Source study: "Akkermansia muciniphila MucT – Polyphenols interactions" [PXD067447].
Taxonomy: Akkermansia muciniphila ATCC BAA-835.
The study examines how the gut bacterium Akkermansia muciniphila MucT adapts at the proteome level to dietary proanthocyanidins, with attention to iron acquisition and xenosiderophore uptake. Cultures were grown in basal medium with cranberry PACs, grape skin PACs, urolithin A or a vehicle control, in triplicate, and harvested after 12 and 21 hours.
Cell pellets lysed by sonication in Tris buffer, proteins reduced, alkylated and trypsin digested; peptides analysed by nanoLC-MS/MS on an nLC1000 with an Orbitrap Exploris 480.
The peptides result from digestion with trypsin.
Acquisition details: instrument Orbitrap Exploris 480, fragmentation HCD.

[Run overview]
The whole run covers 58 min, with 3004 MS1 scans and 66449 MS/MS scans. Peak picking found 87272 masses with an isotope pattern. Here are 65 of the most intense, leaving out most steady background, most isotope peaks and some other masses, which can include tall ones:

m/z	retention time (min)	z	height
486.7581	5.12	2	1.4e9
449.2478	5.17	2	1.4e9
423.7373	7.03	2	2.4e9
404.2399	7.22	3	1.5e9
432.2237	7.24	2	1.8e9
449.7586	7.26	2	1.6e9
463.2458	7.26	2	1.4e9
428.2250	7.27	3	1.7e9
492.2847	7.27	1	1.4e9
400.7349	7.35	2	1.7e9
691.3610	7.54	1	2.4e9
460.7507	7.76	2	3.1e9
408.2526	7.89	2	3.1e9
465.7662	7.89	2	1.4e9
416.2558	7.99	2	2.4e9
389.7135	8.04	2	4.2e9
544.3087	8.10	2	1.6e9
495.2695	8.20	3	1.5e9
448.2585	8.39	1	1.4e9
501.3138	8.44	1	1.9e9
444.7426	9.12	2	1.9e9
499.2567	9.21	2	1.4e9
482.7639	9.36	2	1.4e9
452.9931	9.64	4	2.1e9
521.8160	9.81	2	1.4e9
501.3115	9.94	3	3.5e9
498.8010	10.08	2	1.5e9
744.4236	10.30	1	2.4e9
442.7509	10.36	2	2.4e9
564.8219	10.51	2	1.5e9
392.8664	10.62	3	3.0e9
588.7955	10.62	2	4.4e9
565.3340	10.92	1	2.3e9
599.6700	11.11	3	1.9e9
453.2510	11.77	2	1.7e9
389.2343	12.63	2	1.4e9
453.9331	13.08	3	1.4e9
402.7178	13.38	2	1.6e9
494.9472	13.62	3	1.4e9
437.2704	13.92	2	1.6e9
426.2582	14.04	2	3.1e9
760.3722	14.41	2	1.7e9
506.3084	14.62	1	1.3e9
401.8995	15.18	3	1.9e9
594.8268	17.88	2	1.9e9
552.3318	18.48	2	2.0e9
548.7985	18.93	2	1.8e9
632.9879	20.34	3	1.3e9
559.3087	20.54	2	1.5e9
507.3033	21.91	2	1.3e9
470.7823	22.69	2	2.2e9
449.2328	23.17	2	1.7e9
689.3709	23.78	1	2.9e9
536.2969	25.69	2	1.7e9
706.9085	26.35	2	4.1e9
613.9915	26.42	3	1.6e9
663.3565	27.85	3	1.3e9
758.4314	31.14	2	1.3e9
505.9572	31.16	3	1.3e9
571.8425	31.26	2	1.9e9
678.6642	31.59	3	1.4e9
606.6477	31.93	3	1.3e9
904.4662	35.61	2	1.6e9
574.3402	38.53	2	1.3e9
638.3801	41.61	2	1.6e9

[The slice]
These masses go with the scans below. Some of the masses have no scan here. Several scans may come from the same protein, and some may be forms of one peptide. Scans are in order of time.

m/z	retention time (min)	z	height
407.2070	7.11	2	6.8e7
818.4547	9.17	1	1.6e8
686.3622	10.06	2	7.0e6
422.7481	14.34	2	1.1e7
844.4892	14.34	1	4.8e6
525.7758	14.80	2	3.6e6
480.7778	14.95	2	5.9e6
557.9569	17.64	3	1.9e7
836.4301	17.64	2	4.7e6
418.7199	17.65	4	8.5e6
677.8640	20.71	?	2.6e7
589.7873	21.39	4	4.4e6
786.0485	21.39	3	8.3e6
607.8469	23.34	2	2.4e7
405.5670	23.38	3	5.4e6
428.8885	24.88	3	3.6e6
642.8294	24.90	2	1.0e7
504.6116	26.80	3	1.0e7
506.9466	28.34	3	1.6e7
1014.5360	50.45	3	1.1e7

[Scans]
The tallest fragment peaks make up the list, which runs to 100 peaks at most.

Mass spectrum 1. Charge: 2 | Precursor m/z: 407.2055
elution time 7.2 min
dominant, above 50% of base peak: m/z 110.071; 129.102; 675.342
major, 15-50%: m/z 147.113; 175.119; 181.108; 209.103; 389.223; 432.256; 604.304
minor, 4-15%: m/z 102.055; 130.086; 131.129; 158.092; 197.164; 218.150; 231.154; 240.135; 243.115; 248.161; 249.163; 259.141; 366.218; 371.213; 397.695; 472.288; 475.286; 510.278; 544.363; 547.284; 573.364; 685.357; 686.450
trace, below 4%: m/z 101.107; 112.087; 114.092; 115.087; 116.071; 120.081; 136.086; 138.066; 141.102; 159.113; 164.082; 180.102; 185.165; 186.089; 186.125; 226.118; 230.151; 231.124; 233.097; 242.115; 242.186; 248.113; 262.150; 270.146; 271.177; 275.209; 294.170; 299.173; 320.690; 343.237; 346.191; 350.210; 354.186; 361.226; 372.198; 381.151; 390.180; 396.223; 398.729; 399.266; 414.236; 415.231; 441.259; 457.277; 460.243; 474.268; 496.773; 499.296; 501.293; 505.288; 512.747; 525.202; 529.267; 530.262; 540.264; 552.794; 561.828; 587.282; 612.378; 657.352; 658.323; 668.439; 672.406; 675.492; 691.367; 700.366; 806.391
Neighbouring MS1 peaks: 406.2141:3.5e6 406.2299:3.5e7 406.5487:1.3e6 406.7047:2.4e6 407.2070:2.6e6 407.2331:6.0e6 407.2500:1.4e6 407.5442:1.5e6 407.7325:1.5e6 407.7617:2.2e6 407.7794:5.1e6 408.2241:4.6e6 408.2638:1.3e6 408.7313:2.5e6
Peak annotations: immonium H = 110.071 | y7 = 675.342 | y6 = 604.304 | y1 = 175.119 | b2 = 209.103 | y4 = 432.256 | a2 = 181.108 | precursor-H2O^2 = 397.695 | y1-NH3 = 158.092 | y5 = 547.284 | immonium R-NH3 = 112.087 | b6 = 525.202 | y5-H2O = 529.267 | y2-NH3 = 271.177 | b4 = 381.151 | y4-NH3 = 415.231 | y6-NH3 = 587.282 | y5-NH3 = 530.262 | b3-H2O = 248.113
First choice: HAGDGSLR with an M+1 precursor (0.99)
Source protein: YD repeat protein (Amuc_2152, B2UPT2)

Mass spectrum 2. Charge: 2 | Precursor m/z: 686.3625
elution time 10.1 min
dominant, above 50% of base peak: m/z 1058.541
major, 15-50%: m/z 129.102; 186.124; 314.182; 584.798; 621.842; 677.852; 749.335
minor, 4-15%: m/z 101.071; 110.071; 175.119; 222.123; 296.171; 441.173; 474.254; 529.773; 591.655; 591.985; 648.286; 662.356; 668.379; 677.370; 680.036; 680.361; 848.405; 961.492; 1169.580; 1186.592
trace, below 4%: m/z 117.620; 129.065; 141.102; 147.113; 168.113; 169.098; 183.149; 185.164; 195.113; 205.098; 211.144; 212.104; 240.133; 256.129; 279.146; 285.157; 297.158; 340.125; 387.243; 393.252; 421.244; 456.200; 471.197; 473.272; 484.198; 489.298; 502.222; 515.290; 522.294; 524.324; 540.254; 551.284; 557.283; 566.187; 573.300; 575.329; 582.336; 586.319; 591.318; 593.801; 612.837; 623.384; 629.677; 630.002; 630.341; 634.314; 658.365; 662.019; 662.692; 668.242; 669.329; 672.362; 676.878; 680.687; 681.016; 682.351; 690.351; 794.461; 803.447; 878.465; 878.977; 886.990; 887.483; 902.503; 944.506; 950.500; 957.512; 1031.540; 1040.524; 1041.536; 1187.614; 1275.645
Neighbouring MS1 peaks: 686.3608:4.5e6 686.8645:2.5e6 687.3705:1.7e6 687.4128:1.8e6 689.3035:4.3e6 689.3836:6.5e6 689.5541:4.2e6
Peak annotations: y11 = 1058.541 | y8 = 749.335 | b3 = 314.182 | y12-H2O^2 = 584.798 | precursor-NH3^2 = 677.852 | b2 = 186.124 | y9 = 848.405 | b3-H2O = 296.171 | y11^2 = 529.773 | y7 = 648.286 | y10 = 961.492 | y12 = 1186.592 | y1 = 175.119 | immonium Q = 101.071 | y12-NH3 = 1169.580 | b3-NH3 = 297.158 | y12^2 = 593.801 | b6 = 623.384 | b2-NH3 = 169.098 | int PL = 211.144 | int PL-CO = 183.149 | b2-H2O = 168.113 | int GA = 129.065 | b5 = 524.324 | y11-H2O = 1040.524
First choice: GKQPLVTC[Propionamide]GGAGGR (0.65)
Source protein: UBA/THIF-type NAD/FAD binding protein (Amuc_0073, B2ULC9), if the peptide is right

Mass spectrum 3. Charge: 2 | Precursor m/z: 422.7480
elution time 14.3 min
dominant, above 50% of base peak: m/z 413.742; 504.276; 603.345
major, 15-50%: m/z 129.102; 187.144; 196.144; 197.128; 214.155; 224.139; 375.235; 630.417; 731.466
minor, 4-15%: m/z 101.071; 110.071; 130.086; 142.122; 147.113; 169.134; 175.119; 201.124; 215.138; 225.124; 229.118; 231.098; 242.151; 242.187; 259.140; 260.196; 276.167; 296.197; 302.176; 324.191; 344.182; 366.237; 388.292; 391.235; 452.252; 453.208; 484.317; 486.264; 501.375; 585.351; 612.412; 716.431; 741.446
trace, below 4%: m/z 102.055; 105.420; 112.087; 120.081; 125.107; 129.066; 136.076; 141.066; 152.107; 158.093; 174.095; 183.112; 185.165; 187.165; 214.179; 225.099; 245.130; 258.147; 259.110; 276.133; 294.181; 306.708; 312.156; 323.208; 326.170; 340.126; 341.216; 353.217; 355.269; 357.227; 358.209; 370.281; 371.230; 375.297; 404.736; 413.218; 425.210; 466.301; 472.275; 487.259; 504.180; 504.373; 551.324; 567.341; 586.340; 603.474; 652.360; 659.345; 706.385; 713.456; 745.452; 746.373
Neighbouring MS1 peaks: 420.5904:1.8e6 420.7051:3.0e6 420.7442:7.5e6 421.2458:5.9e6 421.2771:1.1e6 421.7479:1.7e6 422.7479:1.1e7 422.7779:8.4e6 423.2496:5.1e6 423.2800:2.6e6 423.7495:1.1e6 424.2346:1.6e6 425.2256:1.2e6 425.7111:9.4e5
Peak annotations: y5 = 603.345 | precursor-H2O^2 = 413.742 | y4 = 504.276 | y3 = 375.235 | a2 = 214.155 | b2-H2O = 224.139 | y2 = 276.167 | y1 = 175.119 | y6 = 716.431 | y4-H2O = 486.264 | int VE = 229.118 | b3-NH3 = 324.191 | b2 = 242.151 | y2-NH3 = 259.140 | int VT = 201.124 | b4-H2O = 452.252 | y5^2 = 302.176 | a1 = 101.071 | b2-NH3 = 225.124 | b3-H2O = 323.208 | y3-NH3 = 358.209 | y3-H2O = 357.227 | immonium E = 102.055 | b3 = 341.216 | int VT-H2O = 183.112 | y1-NH3 = 158.093 | immonium R-NH3 = 112.087 | b6-H2O = 652.360
First choice: QLVEVTR (0.99)
Source protein: YD repeat protein (Amuc_2152, B2UPT2)

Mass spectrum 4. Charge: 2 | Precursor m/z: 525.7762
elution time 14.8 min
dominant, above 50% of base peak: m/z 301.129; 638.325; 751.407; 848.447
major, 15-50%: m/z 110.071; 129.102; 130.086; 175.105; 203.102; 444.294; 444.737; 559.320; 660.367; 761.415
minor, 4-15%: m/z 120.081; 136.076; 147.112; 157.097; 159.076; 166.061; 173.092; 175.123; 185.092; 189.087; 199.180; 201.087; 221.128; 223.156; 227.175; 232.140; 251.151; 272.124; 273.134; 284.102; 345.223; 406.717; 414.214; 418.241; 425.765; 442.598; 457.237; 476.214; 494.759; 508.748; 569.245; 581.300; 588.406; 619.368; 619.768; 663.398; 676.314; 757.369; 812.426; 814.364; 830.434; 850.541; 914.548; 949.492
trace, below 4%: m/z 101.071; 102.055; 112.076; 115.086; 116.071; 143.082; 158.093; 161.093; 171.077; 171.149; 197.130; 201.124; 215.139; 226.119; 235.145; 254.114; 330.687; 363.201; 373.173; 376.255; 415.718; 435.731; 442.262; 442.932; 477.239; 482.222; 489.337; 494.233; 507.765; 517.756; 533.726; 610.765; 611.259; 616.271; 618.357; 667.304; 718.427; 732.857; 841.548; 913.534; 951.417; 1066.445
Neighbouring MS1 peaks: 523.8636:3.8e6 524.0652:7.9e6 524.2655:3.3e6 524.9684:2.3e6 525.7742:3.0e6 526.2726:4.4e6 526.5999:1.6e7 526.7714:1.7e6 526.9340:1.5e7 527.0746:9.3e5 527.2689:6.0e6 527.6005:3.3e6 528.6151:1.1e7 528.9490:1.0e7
Peak annotations: y8 = 848.447 | y6 = 660.367 | y7 = 761.415 | a2 = 175.105 | b2 = 203.102 | y5 = 559.320 | y4 = 444.294 | b2-H2O = 185.092 | y3 = 345.223 | b3-H2O = 272.124 | y8-H2O = 830.434 | y9 = 949.492 | y2 = 232.140 | y1-NH3 = 158.093 | b4-H2O = 373.173 | y6^2 = 330.687 | y8-H2O^2 = 415.718
First choice: TTSTTDVLGR (0.99)
Source protein: YD repeat protein (Amuc_2152, B2UPT2)

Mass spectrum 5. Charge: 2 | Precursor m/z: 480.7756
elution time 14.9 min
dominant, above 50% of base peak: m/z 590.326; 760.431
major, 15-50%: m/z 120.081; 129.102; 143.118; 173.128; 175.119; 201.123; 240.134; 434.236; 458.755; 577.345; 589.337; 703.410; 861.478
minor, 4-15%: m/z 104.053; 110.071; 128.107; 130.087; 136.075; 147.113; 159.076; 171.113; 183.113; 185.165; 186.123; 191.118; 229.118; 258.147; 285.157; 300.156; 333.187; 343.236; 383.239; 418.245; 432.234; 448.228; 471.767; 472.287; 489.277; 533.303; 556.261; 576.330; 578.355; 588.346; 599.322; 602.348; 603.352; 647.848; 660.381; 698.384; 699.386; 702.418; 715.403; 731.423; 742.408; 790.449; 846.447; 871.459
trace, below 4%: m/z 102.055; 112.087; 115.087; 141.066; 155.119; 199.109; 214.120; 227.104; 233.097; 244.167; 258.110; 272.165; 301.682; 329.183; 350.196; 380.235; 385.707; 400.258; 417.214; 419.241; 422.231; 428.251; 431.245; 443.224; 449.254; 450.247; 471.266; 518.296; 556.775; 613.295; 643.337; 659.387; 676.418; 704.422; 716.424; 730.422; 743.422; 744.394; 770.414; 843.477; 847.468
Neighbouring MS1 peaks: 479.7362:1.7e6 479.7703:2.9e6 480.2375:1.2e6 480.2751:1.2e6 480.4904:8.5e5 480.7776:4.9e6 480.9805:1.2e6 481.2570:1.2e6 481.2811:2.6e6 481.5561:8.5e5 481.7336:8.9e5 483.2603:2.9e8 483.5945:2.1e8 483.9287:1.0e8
Peak annotations: y8 = 760.431 | y6 = 590.326 | y9 = 861.478 | a2 = 173.128 | b3-H2O = 240.134 | b2 = 201.123 | y4 = 434.236 | y1 = 175.119 | int GL-CO = 143.118 | y7 = 703.410 | y5 = 533.303 | b3 = 258.147 | int GL = 171.113 | b2-H2O = 183.113 | int TG = 159.076 | y3 = 333.187 | int TGLG = 329.183 | y9^2 = 431.245 | y4-NH3 = 417.214 | b5 = 428.251 | a5 = 400.258 | immonium R-NH3 = 112.087 | int TG-H2O = 141.066
First choice: VTGLGVTGTR (0.99)
Source protein: YD repeat protein (Amuc_2152, B2UPT2)

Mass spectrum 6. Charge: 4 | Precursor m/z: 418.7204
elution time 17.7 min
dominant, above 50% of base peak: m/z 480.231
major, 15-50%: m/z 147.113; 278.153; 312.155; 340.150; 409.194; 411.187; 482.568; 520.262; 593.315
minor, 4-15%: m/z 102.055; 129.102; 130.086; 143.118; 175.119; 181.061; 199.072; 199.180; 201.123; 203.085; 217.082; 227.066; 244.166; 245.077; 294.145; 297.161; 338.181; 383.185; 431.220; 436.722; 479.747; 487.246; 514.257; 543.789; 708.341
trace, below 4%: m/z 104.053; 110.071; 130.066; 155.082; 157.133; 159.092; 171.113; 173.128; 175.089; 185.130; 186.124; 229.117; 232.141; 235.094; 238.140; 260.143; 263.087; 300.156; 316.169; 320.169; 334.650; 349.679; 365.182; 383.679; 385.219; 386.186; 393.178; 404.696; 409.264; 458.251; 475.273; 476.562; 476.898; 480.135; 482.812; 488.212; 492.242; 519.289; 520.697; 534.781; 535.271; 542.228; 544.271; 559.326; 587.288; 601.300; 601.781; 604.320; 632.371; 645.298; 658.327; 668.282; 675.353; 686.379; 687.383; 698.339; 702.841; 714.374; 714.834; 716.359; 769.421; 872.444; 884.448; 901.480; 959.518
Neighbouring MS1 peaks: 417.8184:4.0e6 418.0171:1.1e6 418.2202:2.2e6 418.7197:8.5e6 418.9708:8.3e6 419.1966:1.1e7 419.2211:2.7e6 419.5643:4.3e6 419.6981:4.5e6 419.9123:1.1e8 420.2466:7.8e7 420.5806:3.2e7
Peak annotations: y12^3 = 482.568 | y13^3 = 520.262 | y8^2 = 479.747 | a2 = 199.180 | immonium E = 102.055 | y3^3 = 130.086 | y6^2 = 338.181 | y7^2 = 431.220 | y1 = 175.119 | y5-NH3^2 = 294.145 | int SRDE = 488.212 | y4^2 = 238.140 | b9^2 = 534.781 | y10^2 = 601.781 | b6 = 714.374 | y4-NH3 = 458.251 | y6-NH3 = 658.327 | y5-NH3 = 587.288 | y4 = 475.273 | immonium W = 159.092 | y5 = 604.320 | y9^2 = 544.271 | y12-NH3^2 = 714.834 | y6 = 675.353 | y8^3 = 320.169 | a6 = 686.379
First choice: LLSRDEPWAESGRR (0.99)
Source protein: YD repeat protein (Amuc_2152, B2UPT2)
Probable co-eluting peptide: EDIAMMK [z=2] - y1 = 147.113 | b2 = 245.077 | y2 = 278.153 | y3 = 409.194 | y4 = 480.231 | y5 = 593.315 | y6 = 708.341

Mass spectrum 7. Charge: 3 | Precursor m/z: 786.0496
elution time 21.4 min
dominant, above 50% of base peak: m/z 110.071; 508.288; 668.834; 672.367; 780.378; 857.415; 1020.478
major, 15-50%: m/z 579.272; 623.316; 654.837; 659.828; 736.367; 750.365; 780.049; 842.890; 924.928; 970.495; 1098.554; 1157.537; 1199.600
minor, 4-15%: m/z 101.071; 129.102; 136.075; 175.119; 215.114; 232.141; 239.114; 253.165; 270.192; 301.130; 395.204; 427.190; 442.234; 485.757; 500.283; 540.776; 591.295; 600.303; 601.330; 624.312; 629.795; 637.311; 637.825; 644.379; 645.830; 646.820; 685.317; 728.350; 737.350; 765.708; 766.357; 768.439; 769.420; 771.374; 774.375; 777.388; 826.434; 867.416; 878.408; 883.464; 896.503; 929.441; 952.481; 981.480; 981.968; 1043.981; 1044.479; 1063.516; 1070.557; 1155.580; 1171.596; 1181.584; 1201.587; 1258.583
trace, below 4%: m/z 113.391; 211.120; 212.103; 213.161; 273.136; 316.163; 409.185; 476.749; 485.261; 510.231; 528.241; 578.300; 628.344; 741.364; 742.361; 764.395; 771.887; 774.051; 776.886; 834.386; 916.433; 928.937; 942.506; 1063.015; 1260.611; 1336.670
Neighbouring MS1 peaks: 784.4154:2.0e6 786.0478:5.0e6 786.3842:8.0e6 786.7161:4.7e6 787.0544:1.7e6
Peak annotations: y8 = 1020.478 | y7 = 857.415 | precursor-NH3^3 = 780.378 | b6 = 672.367 | immonium H = 110.071 | b13^2 = 668.834 | y4 = 508.288 | precursor-H2O^3 = 780.049 | b12 = 1199.600 | b14^2 = 750.365 | y9^2 = 579.272 | b17^2 = 924.928 | y9 = 1157.537 | y15^2 = 842.890 | b11 = 1098.554 | b13-H2O^2 = 659.828 | y5 = 623.316 | b10 = 970.495 | y10 = 1258.583 | b12^2 = 600.303 | b12-H2O = 1181.584 | y10^2 = 629.795 | b9 = 883.464 | b2-NH3 = 253.165 | b16^2 = 867.416 | y3 = 395.204 | y1 = 175.119 | b4 = 500.283 | y19^2 iso1 = 1044.479 | b5 = 601.330 | b12-H2O^2 = 591.295 | immonium Y = 136.075 | int PGGSQ = 427.190 | a11 = 1070.557 | b8 = 826.434 | immonium Q = 101.071 | b10-H2O = 952.481 | b9^2 = 442.234 | y17^2 iso1 = 929.441 | y2 = 232.141 | y16^2 = 878.408 | b18^2 = 981.480 | int TH = 239.114 | b2 = 270.192 | y19^2 = 1043.981 | y2-NH3 = 215.114 | b7 = 769.420 | b11-H2O^2 = 540.776 | int HY = 301.130 | y11-NH3^2 = 685.317 | b15-H2O^2 = 776.886 | int TH-CO = 211.120 | int PGG = 212.103 | b10-H2O^2 = 476.749 | y17^2 = 928.937 | b14-H2O^2 = 741.364 | int HY-CO = 273.136 | a10 = 942.506 | b13 = 1336.670 | int PGGSQT = 528.241
First choice: LRTETAPGGSQTHYAYDLYGR (0.99)
Source protein: YD repeat protein (Amuc_2152, B2UPT2)

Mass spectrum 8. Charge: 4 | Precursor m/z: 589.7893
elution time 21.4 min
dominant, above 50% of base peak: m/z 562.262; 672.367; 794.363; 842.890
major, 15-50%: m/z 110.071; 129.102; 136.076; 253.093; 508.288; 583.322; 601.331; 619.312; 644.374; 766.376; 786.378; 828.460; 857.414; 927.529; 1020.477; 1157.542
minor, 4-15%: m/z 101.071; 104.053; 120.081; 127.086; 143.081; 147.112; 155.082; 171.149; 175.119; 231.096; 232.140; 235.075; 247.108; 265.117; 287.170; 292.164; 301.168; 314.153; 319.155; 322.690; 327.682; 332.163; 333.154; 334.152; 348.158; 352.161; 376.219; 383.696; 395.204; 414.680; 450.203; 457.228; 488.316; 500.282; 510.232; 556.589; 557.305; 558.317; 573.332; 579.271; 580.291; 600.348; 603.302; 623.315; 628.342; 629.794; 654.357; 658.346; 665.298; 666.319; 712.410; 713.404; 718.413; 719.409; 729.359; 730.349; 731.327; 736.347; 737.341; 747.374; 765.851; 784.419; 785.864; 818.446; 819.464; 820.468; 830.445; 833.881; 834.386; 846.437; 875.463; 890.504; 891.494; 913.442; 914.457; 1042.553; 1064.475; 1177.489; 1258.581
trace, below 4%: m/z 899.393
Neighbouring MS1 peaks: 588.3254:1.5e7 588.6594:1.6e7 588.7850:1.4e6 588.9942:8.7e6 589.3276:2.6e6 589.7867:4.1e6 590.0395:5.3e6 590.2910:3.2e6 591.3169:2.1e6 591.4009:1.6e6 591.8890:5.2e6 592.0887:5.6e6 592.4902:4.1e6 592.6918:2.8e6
Same neutral mass as scan 7, at another charge and at about the same time. The peaks in common include that scan's y5, y7, y8, y9, y9^2, y10, y10^2 and y15^2.
Peak annotations: b6 = 672.367 | y15^2 = 842.890 | y15^3 = 562.262 | y14^2 = 794.363 | a6 = 644.374 | b5 = 601.331 | y7 = 857.414 | b5-H2O = 583.322 | immonium Y = 136.076 | y8 = 1020.477 | immonium H = 110.071 | y6 = 786.378 | y4 = 508.288 | y9 = 1157.542 | y5 = 623.315 | y13^2 = 765.851 | b4 = 500.282 | y1 = 175.119 | y3 = 395.204 | y15-H2O^2 iso1 = 834.386 | y9^2 = 579.271 | int PG = 155.082 | int TE = 231.096 | y15-H2O^2 = 833.881 | y10 = 1258.581 | b5-H2O^2 = 292.164 | b6-H2O = 654.357 | y12^2 = 737.341 | b6-H2O^2 = 327.682 | a5 = 573.332 | b5^2 = 301.168 | b2-NH3^2 = 127.086 | immonium Q = 101.071 | y10^2 = 629.794 | y2 = 232.140
First choice: LRTETAPGGSQTHYAYDLYGR (0.99)
Source protein: YD repeat protein (Amuc_2152, B2UPT2)

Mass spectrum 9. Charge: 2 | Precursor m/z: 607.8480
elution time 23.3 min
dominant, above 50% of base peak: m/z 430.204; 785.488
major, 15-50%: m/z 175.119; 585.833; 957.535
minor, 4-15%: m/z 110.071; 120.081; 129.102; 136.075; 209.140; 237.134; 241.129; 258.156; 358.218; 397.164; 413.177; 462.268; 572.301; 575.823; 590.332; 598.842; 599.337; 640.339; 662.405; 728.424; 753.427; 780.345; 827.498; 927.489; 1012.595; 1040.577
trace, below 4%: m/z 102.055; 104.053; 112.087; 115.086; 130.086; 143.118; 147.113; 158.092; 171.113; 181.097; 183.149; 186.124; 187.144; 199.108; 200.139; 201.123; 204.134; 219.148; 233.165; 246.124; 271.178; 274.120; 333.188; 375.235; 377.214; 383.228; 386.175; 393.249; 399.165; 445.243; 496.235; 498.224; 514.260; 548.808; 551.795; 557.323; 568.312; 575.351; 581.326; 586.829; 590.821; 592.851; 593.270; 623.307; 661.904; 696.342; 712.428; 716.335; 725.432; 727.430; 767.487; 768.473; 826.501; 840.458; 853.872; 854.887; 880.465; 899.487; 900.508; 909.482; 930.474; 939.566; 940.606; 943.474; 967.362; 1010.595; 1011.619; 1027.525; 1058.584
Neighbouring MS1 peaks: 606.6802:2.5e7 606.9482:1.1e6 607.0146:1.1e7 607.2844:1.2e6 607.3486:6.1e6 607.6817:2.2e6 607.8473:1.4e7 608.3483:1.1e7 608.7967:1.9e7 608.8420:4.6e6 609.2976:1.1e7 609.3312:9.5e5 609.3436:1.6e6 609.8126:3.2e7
Peak annotations: y7 = 785.488 | b4 = 430.204 | y9 = 957.535 | y1 = 175.119 | precursor-NH3^2 = 599.337 | precursor-H2O^2 = 598.842 | b2-NH3 = 241.129 | b10 = 1040.577 | b7 = 753.427 | b9 = 927.489 | y4 = 462.268 | b6 = 640.339 | b2 = 258.156 | b4-NH3 = 413.177 | y5 = 575.351 | b8 = 840.458 | y10-NH3^2 = 548.808 | b9-H2O = 909.482 | y2-NH3 = 271.178 | y10^2 = 557.323 | y1-NH3 = 158.092 | y4-NH3 = 445.243 | y8 = 900.508 | b7^2 = 377.214 | y3 = 375.235 | y7^2 = 393.249 | a7 = 725.432 | int LS = 201.123 | immonium R-NH3 = 112.087
First choice: TRGDPLLSSLR (0.99)
Source protein: UBA/THIF-type NAD/FAD binding protein (Amuc_0073, B2ULC9)

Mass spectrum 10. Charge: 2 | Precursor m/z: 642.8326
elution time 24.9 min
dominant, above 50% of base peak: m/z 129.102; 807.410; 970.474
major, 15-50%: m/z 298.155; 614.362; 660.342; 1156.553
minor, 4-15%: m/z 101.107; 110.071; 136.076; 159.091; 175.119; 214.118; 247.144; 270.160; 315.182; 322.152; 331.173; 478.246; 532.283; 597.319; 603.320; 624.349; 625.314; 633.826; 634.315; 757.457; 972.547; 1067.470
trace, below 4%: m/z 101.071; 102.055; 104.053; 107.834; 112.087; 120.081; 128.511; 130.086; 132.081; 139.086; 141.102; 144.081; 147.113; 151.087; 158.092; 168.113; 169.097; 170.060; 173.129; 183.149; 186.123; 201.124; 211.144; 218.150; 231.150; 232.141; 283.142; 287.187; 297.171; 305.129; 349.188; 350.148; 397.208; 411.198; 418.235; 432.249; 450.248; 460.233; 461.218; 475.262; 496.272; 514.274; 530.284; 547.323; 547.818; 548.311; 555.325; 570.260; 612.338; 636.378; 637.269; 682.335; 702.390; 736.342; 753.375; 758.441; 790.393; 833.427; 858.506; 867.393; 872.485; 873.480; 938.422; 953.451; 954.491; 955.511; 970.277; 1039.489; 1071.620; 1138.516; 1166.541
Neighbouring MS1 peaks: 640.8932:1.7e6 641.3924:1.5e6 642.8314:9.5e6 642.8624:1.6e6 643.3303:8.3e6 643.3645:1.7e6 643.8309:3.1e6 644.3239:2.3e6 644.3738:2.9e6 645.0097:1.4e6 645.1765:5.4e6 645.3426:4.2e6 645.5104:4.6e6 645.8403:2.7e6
Peak annotations: y10 = 970.474 | y9 = 807.410 | y11 = 1156.553 | y8 = 660.342 | b2-NH3 = 298.155 | immonium W = 159.091 | y6 = 532.283 | b3 = 478.246 | y7 = 603.320 | precursor-NH3^2 = 634.315 | b2 = 315.182 | b4 = 625.314 | y1 = 175.119 | immonium Y = 136.076 | a1 = 101.107 | a4 = 597.319 | precursor-H2O^2 = 633.826 | int WY = 350.148 | b3-H2O = 460.233 | a3 = 450.248 | immonium F = 120.081 | b2-H2O = 297.171 | a2 = 287.187 | y5 = 475.262 | b6-NH3 = 736.342 | y10-NH3 = 953.451 | b3-NH3 = 461.218 | y2 = 232.141 | b6 = 753.375 | immonium R-NH3 = 112.087 | y6-H2O = 514.274 | b5 = 682.335 | y1-NH3 = 158.092
First choice: KWYFGAGGSVGR (0.90)
Source protein: YD repeat protein (Amuc_2152, B2UPT2)
Probable co-eluting peptide: VNVNTPITITGR [z=2] - b2 = 214.118 | y5 = 547.323 | y7 = 757.457 | y8 = 858.506 | y9 = 972.547 | y10 = 1071.620

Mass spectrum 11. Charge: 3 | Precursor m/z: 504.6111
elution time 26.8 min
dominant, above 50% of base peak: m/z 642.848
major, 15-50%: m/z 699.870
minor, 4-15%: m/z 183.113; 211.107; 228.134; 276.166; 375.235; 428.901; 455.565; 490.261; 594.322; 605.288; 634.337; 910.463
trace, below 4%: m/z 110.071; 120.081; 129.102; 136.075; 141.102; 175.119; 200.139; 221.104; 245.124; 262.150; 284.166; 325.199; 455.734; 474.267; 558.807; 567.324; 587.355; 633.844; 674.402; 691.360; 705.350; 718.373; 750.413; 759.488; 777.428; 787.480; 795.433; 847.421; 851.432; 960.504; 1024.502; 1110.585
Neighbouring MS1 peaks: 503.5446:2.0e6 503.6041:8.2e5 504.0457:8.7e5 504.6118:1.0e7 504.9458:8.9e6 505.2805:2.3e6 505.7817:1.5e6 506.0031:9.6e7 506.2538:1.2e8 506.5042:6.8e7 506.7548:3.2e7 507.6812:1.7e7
Peak annotations: y11^2 = 642.848 | y12^2 = 699.870 | y3 = 375.235 | y11^3 = 428.901 | b2 = 228.134 | y4 = 490.261 | y5 = 605.288 | b2-NH3 = 211.107 | y11-NH3^2 = 634.337 | y10^2 = 594.322 | y1 = 175.119 | y6 = 718.373 | a2 = 200.139 | int PARIE = 567.324 | y11-H2O^2 = 633.844 | y8 = 960.504 | y12-NH3^2 = 691.360 | y7 = 847.421 | y2 = 262.150 | b7-NH3 = 777.428 | y9^2 = 558.807 | int PAR = 325.199 | y2-NH3 = 245.124
First choice: INPARIEIDDLSR (0.99)
Source protein: UBA/THIF-type NAD/FAD binding protein (Amuc_0073, B2ULC9)

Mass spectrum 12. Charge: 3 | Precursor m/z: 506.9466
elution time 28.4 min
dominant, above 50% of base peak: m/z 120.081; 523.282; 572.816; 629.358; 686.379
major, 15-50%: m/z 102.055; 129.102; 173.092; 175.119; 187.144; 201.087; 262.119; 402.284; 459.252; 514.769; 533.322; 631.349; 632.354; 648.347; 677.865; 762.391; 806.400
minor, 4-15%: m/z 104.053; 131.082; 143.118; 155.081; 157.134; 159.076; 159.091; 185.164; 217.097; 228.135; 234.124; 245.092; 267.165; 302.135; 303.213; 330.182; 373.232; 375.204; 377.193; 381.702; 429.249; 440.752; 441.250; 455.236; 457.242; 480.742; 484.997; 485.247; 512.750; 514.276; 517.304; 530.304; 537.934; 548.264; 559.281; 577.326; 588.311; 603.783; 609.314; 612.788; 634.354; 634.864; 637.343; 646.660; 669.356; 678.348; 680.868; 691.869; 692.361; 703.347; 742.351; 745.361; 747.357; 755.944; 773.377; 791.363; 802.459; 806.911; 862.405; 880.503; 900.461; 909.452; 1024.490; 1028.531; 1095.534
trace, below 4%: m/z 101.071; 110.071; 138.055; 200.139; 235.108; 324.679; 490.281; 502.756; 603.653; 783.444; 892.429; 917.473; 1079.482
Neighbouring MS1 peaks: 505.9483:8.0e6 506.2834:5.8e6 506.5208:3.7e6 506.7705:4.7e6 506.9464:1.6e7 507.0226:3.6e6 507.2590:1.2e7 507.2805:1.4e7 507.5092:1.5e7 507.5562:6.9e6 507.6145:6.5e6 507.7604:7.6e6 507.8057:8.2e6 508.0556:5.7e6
Peak annotations: y11^2 = 629.358 | immonium F = 120.081 | y10^2 = 572.816 | y9^2 = 523.282 | y12^2 = 686.379 | b2 = 262.119 | y1 = 175.119 | y8^2 = 459.252 | y9-NH3^2 = 514.769 | y12-NH3^2 = 677.865 | immonium M = 104.053 | b2-NH3 = 245.092 | y6^2 = 373.232 | b4-NH3 = 457.242 | y9-H2O^2 = 514.276 | b3 = 375.204 | y3 = 377.193 | a2 = 234.124 | y9-NH3 = 1028.531 | int NL = 228.135 | int NL-CO = 200.139 | y4 = 490.281 | immonium Q = 101.071
First choice: FNLVQGDRVIAMR (0.99)
Source protein: YD repeat protein (Amuc_2152, B2UPT2)
Probable co-eluting peptide: AETIKKMEADFNDMVKR [z=4] - b2 = 201.087 | b3 = 302.135 | y2 = 303.213 | y3 = 402.284 | y4 = 533.322 | y5 = 648.347 | y6 = 762.391 | y8 = 1024.490

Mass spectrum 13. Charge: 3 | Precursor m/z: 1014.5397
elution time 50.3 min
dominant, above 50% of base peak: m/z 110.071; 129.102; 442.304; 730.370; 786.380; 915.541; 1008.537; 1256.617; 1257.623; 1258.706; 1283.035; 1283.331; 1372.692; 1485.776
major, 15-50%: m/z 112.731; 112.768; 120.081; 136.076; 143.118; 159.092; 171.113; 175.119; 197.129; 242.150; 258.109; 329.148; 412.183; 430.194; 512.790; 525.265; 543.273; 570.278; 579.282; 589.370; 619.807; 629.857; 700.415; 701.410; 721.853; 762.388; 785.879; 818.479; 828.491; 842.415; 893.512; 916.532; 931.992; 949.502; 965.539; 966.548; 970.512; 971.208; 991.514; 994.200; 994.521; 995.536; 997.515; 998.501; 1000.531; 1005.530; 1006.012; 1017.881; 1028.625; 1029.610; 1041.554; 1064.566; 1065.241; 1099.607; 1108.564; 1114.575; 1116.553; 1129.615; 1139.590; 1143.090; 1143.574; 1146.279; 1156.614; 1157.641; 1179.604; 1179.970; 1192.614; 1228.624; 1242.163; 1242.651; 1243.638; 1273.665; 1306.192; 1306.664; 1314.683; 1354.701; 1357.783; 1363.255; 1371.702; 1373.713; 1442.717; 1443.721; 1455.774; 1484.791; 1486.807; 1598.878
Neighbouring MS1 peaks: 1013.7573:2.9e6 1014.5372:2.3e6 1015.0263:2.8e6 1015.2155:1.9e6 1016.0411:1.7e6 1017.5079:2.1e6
Peak annotations: b6 = 730.370 | y12 = 1258.706 | y9 = 915.541 | b11 iso1 = 1257.623 | b13^2 iso1 = 786.380 | b11 = 1256.617 | precursor-NH3^3 = 1008.537 | b14^2 = 842.415 | y11 = 1157.641 | immonium W = 159.092 | y13 = 1357.783 | y7 = 700.415 | b13^2 = 785.879 | y10 = 1028.625 | b12^2 = 721.853 | a11 = 1228.624 | y1 = 175.119 | y8 = 828.491 | y12^2 = 629.857 | b10^2 = 579.282 | b10-H2O^2 = 570.278 | b12 iso1 = 1443.721 | b12 = 1442.717 | int VAA = 242.150 | b17-NH3^2 = 998.501 | b11-H2O^2 = 619.807 | int ENSV = 430.194
First choice: TRTELEPENSVWQLVTEISKNGIVAAR with an M+1 precursor (0.65); TRTELEPENSVWQ[Deamidated]LVTEISKNGIVAAR (0.25)
Source protein: YD repeat protein (Amuc_2152, B2UPT2)

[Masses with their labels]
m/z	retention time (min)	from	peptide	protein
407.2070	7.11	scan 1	HAGDGSLR with an M+1 precursor	YD repeat protein (B2UPT2)
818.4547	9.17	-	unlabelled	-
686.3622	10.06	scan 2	GKQPLVTC[Propionamide]GGAGGR (uncertain)	UBA/THIF-type NAD/FAD binding protein (B2ULC9), if the peptide is right
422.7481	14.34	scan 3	QLVEVTR	YD repeat protein (B2UPT2)
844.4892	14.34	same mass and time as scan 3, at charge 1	QLVEVTR	YD repeat protein (B2UPT2)
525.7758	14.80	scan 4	TTSTTDVLGR	YD repeat protein (B2UPT2)
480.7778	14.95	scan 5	VTGLGVTGTR	YD repeat protein (B2UPT2)
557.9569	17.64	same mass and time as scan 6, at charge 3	LLSRDEPWAESGRR	YD repeat protein (B2UPT2)
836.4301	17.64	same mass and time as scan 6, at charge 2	LLSRDEPWAESGRR	YD repeat protein (B2UPT2)
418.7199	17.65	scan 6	LLSRDEPWAESGRR	YD repeat protein (B2UPT2)
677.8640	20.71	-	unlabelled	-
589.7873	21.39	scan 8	LRTETAPGGSQTHYAYDLYGR	YD repeat protein (B2UPT2)
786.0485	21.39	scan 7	LRTETAPGGSQTHYAYDLYGR	YD repeat protein (B2UPT2)
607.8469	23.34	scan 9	TRGDPLLSSLR	UBA/THIF-type NAD/FAD binding protein (B2ULC9)
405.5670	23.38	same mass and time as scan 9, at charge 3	TRGDPLLSSLR	UBA/THIF-type NAD/FAD binding protein (B2ULC9)
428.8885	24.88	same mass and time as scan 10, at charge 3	KWYFGAGGSVGR	YD repeat protein (B2UPT2)
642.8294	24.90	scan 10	KWYFGAGGSVGR	YD repeat protein (B2UPT2)
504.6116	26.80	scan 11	INPARIEIDDLSR	UBA/THIF-type NAD/FAD binding protein (B2ULC9)
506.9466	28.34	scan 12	FNLVQGDRVIAMR	YD repeat protein (B2UPT2)
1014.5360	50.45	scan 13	TRTELEPENSVWQLVTEISKNGIVAAR with an M+1 precursor (uncertain)	YD repeat protein (B2UPT2)

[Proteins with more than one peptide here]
- Scans 1, 3, 4, 5, 6, 7, 8, 10, 12 and 13: 9 peptides of YD repeat protein (Amuc_2152, B2UPT2). These scans cover residues 14-25, 290-302, 374-381, 479-505, 544-578, 633-642, 788-794 and 844-853 of its 1912 residues.
- Scans 9 and 11: 2 peptides of UBA/THIF-type NAD/FAD binding protein (Amuc_0073, B2ULC9). These scans cover residues 153-176 of its 264 residues. Scan 2 may belong here too.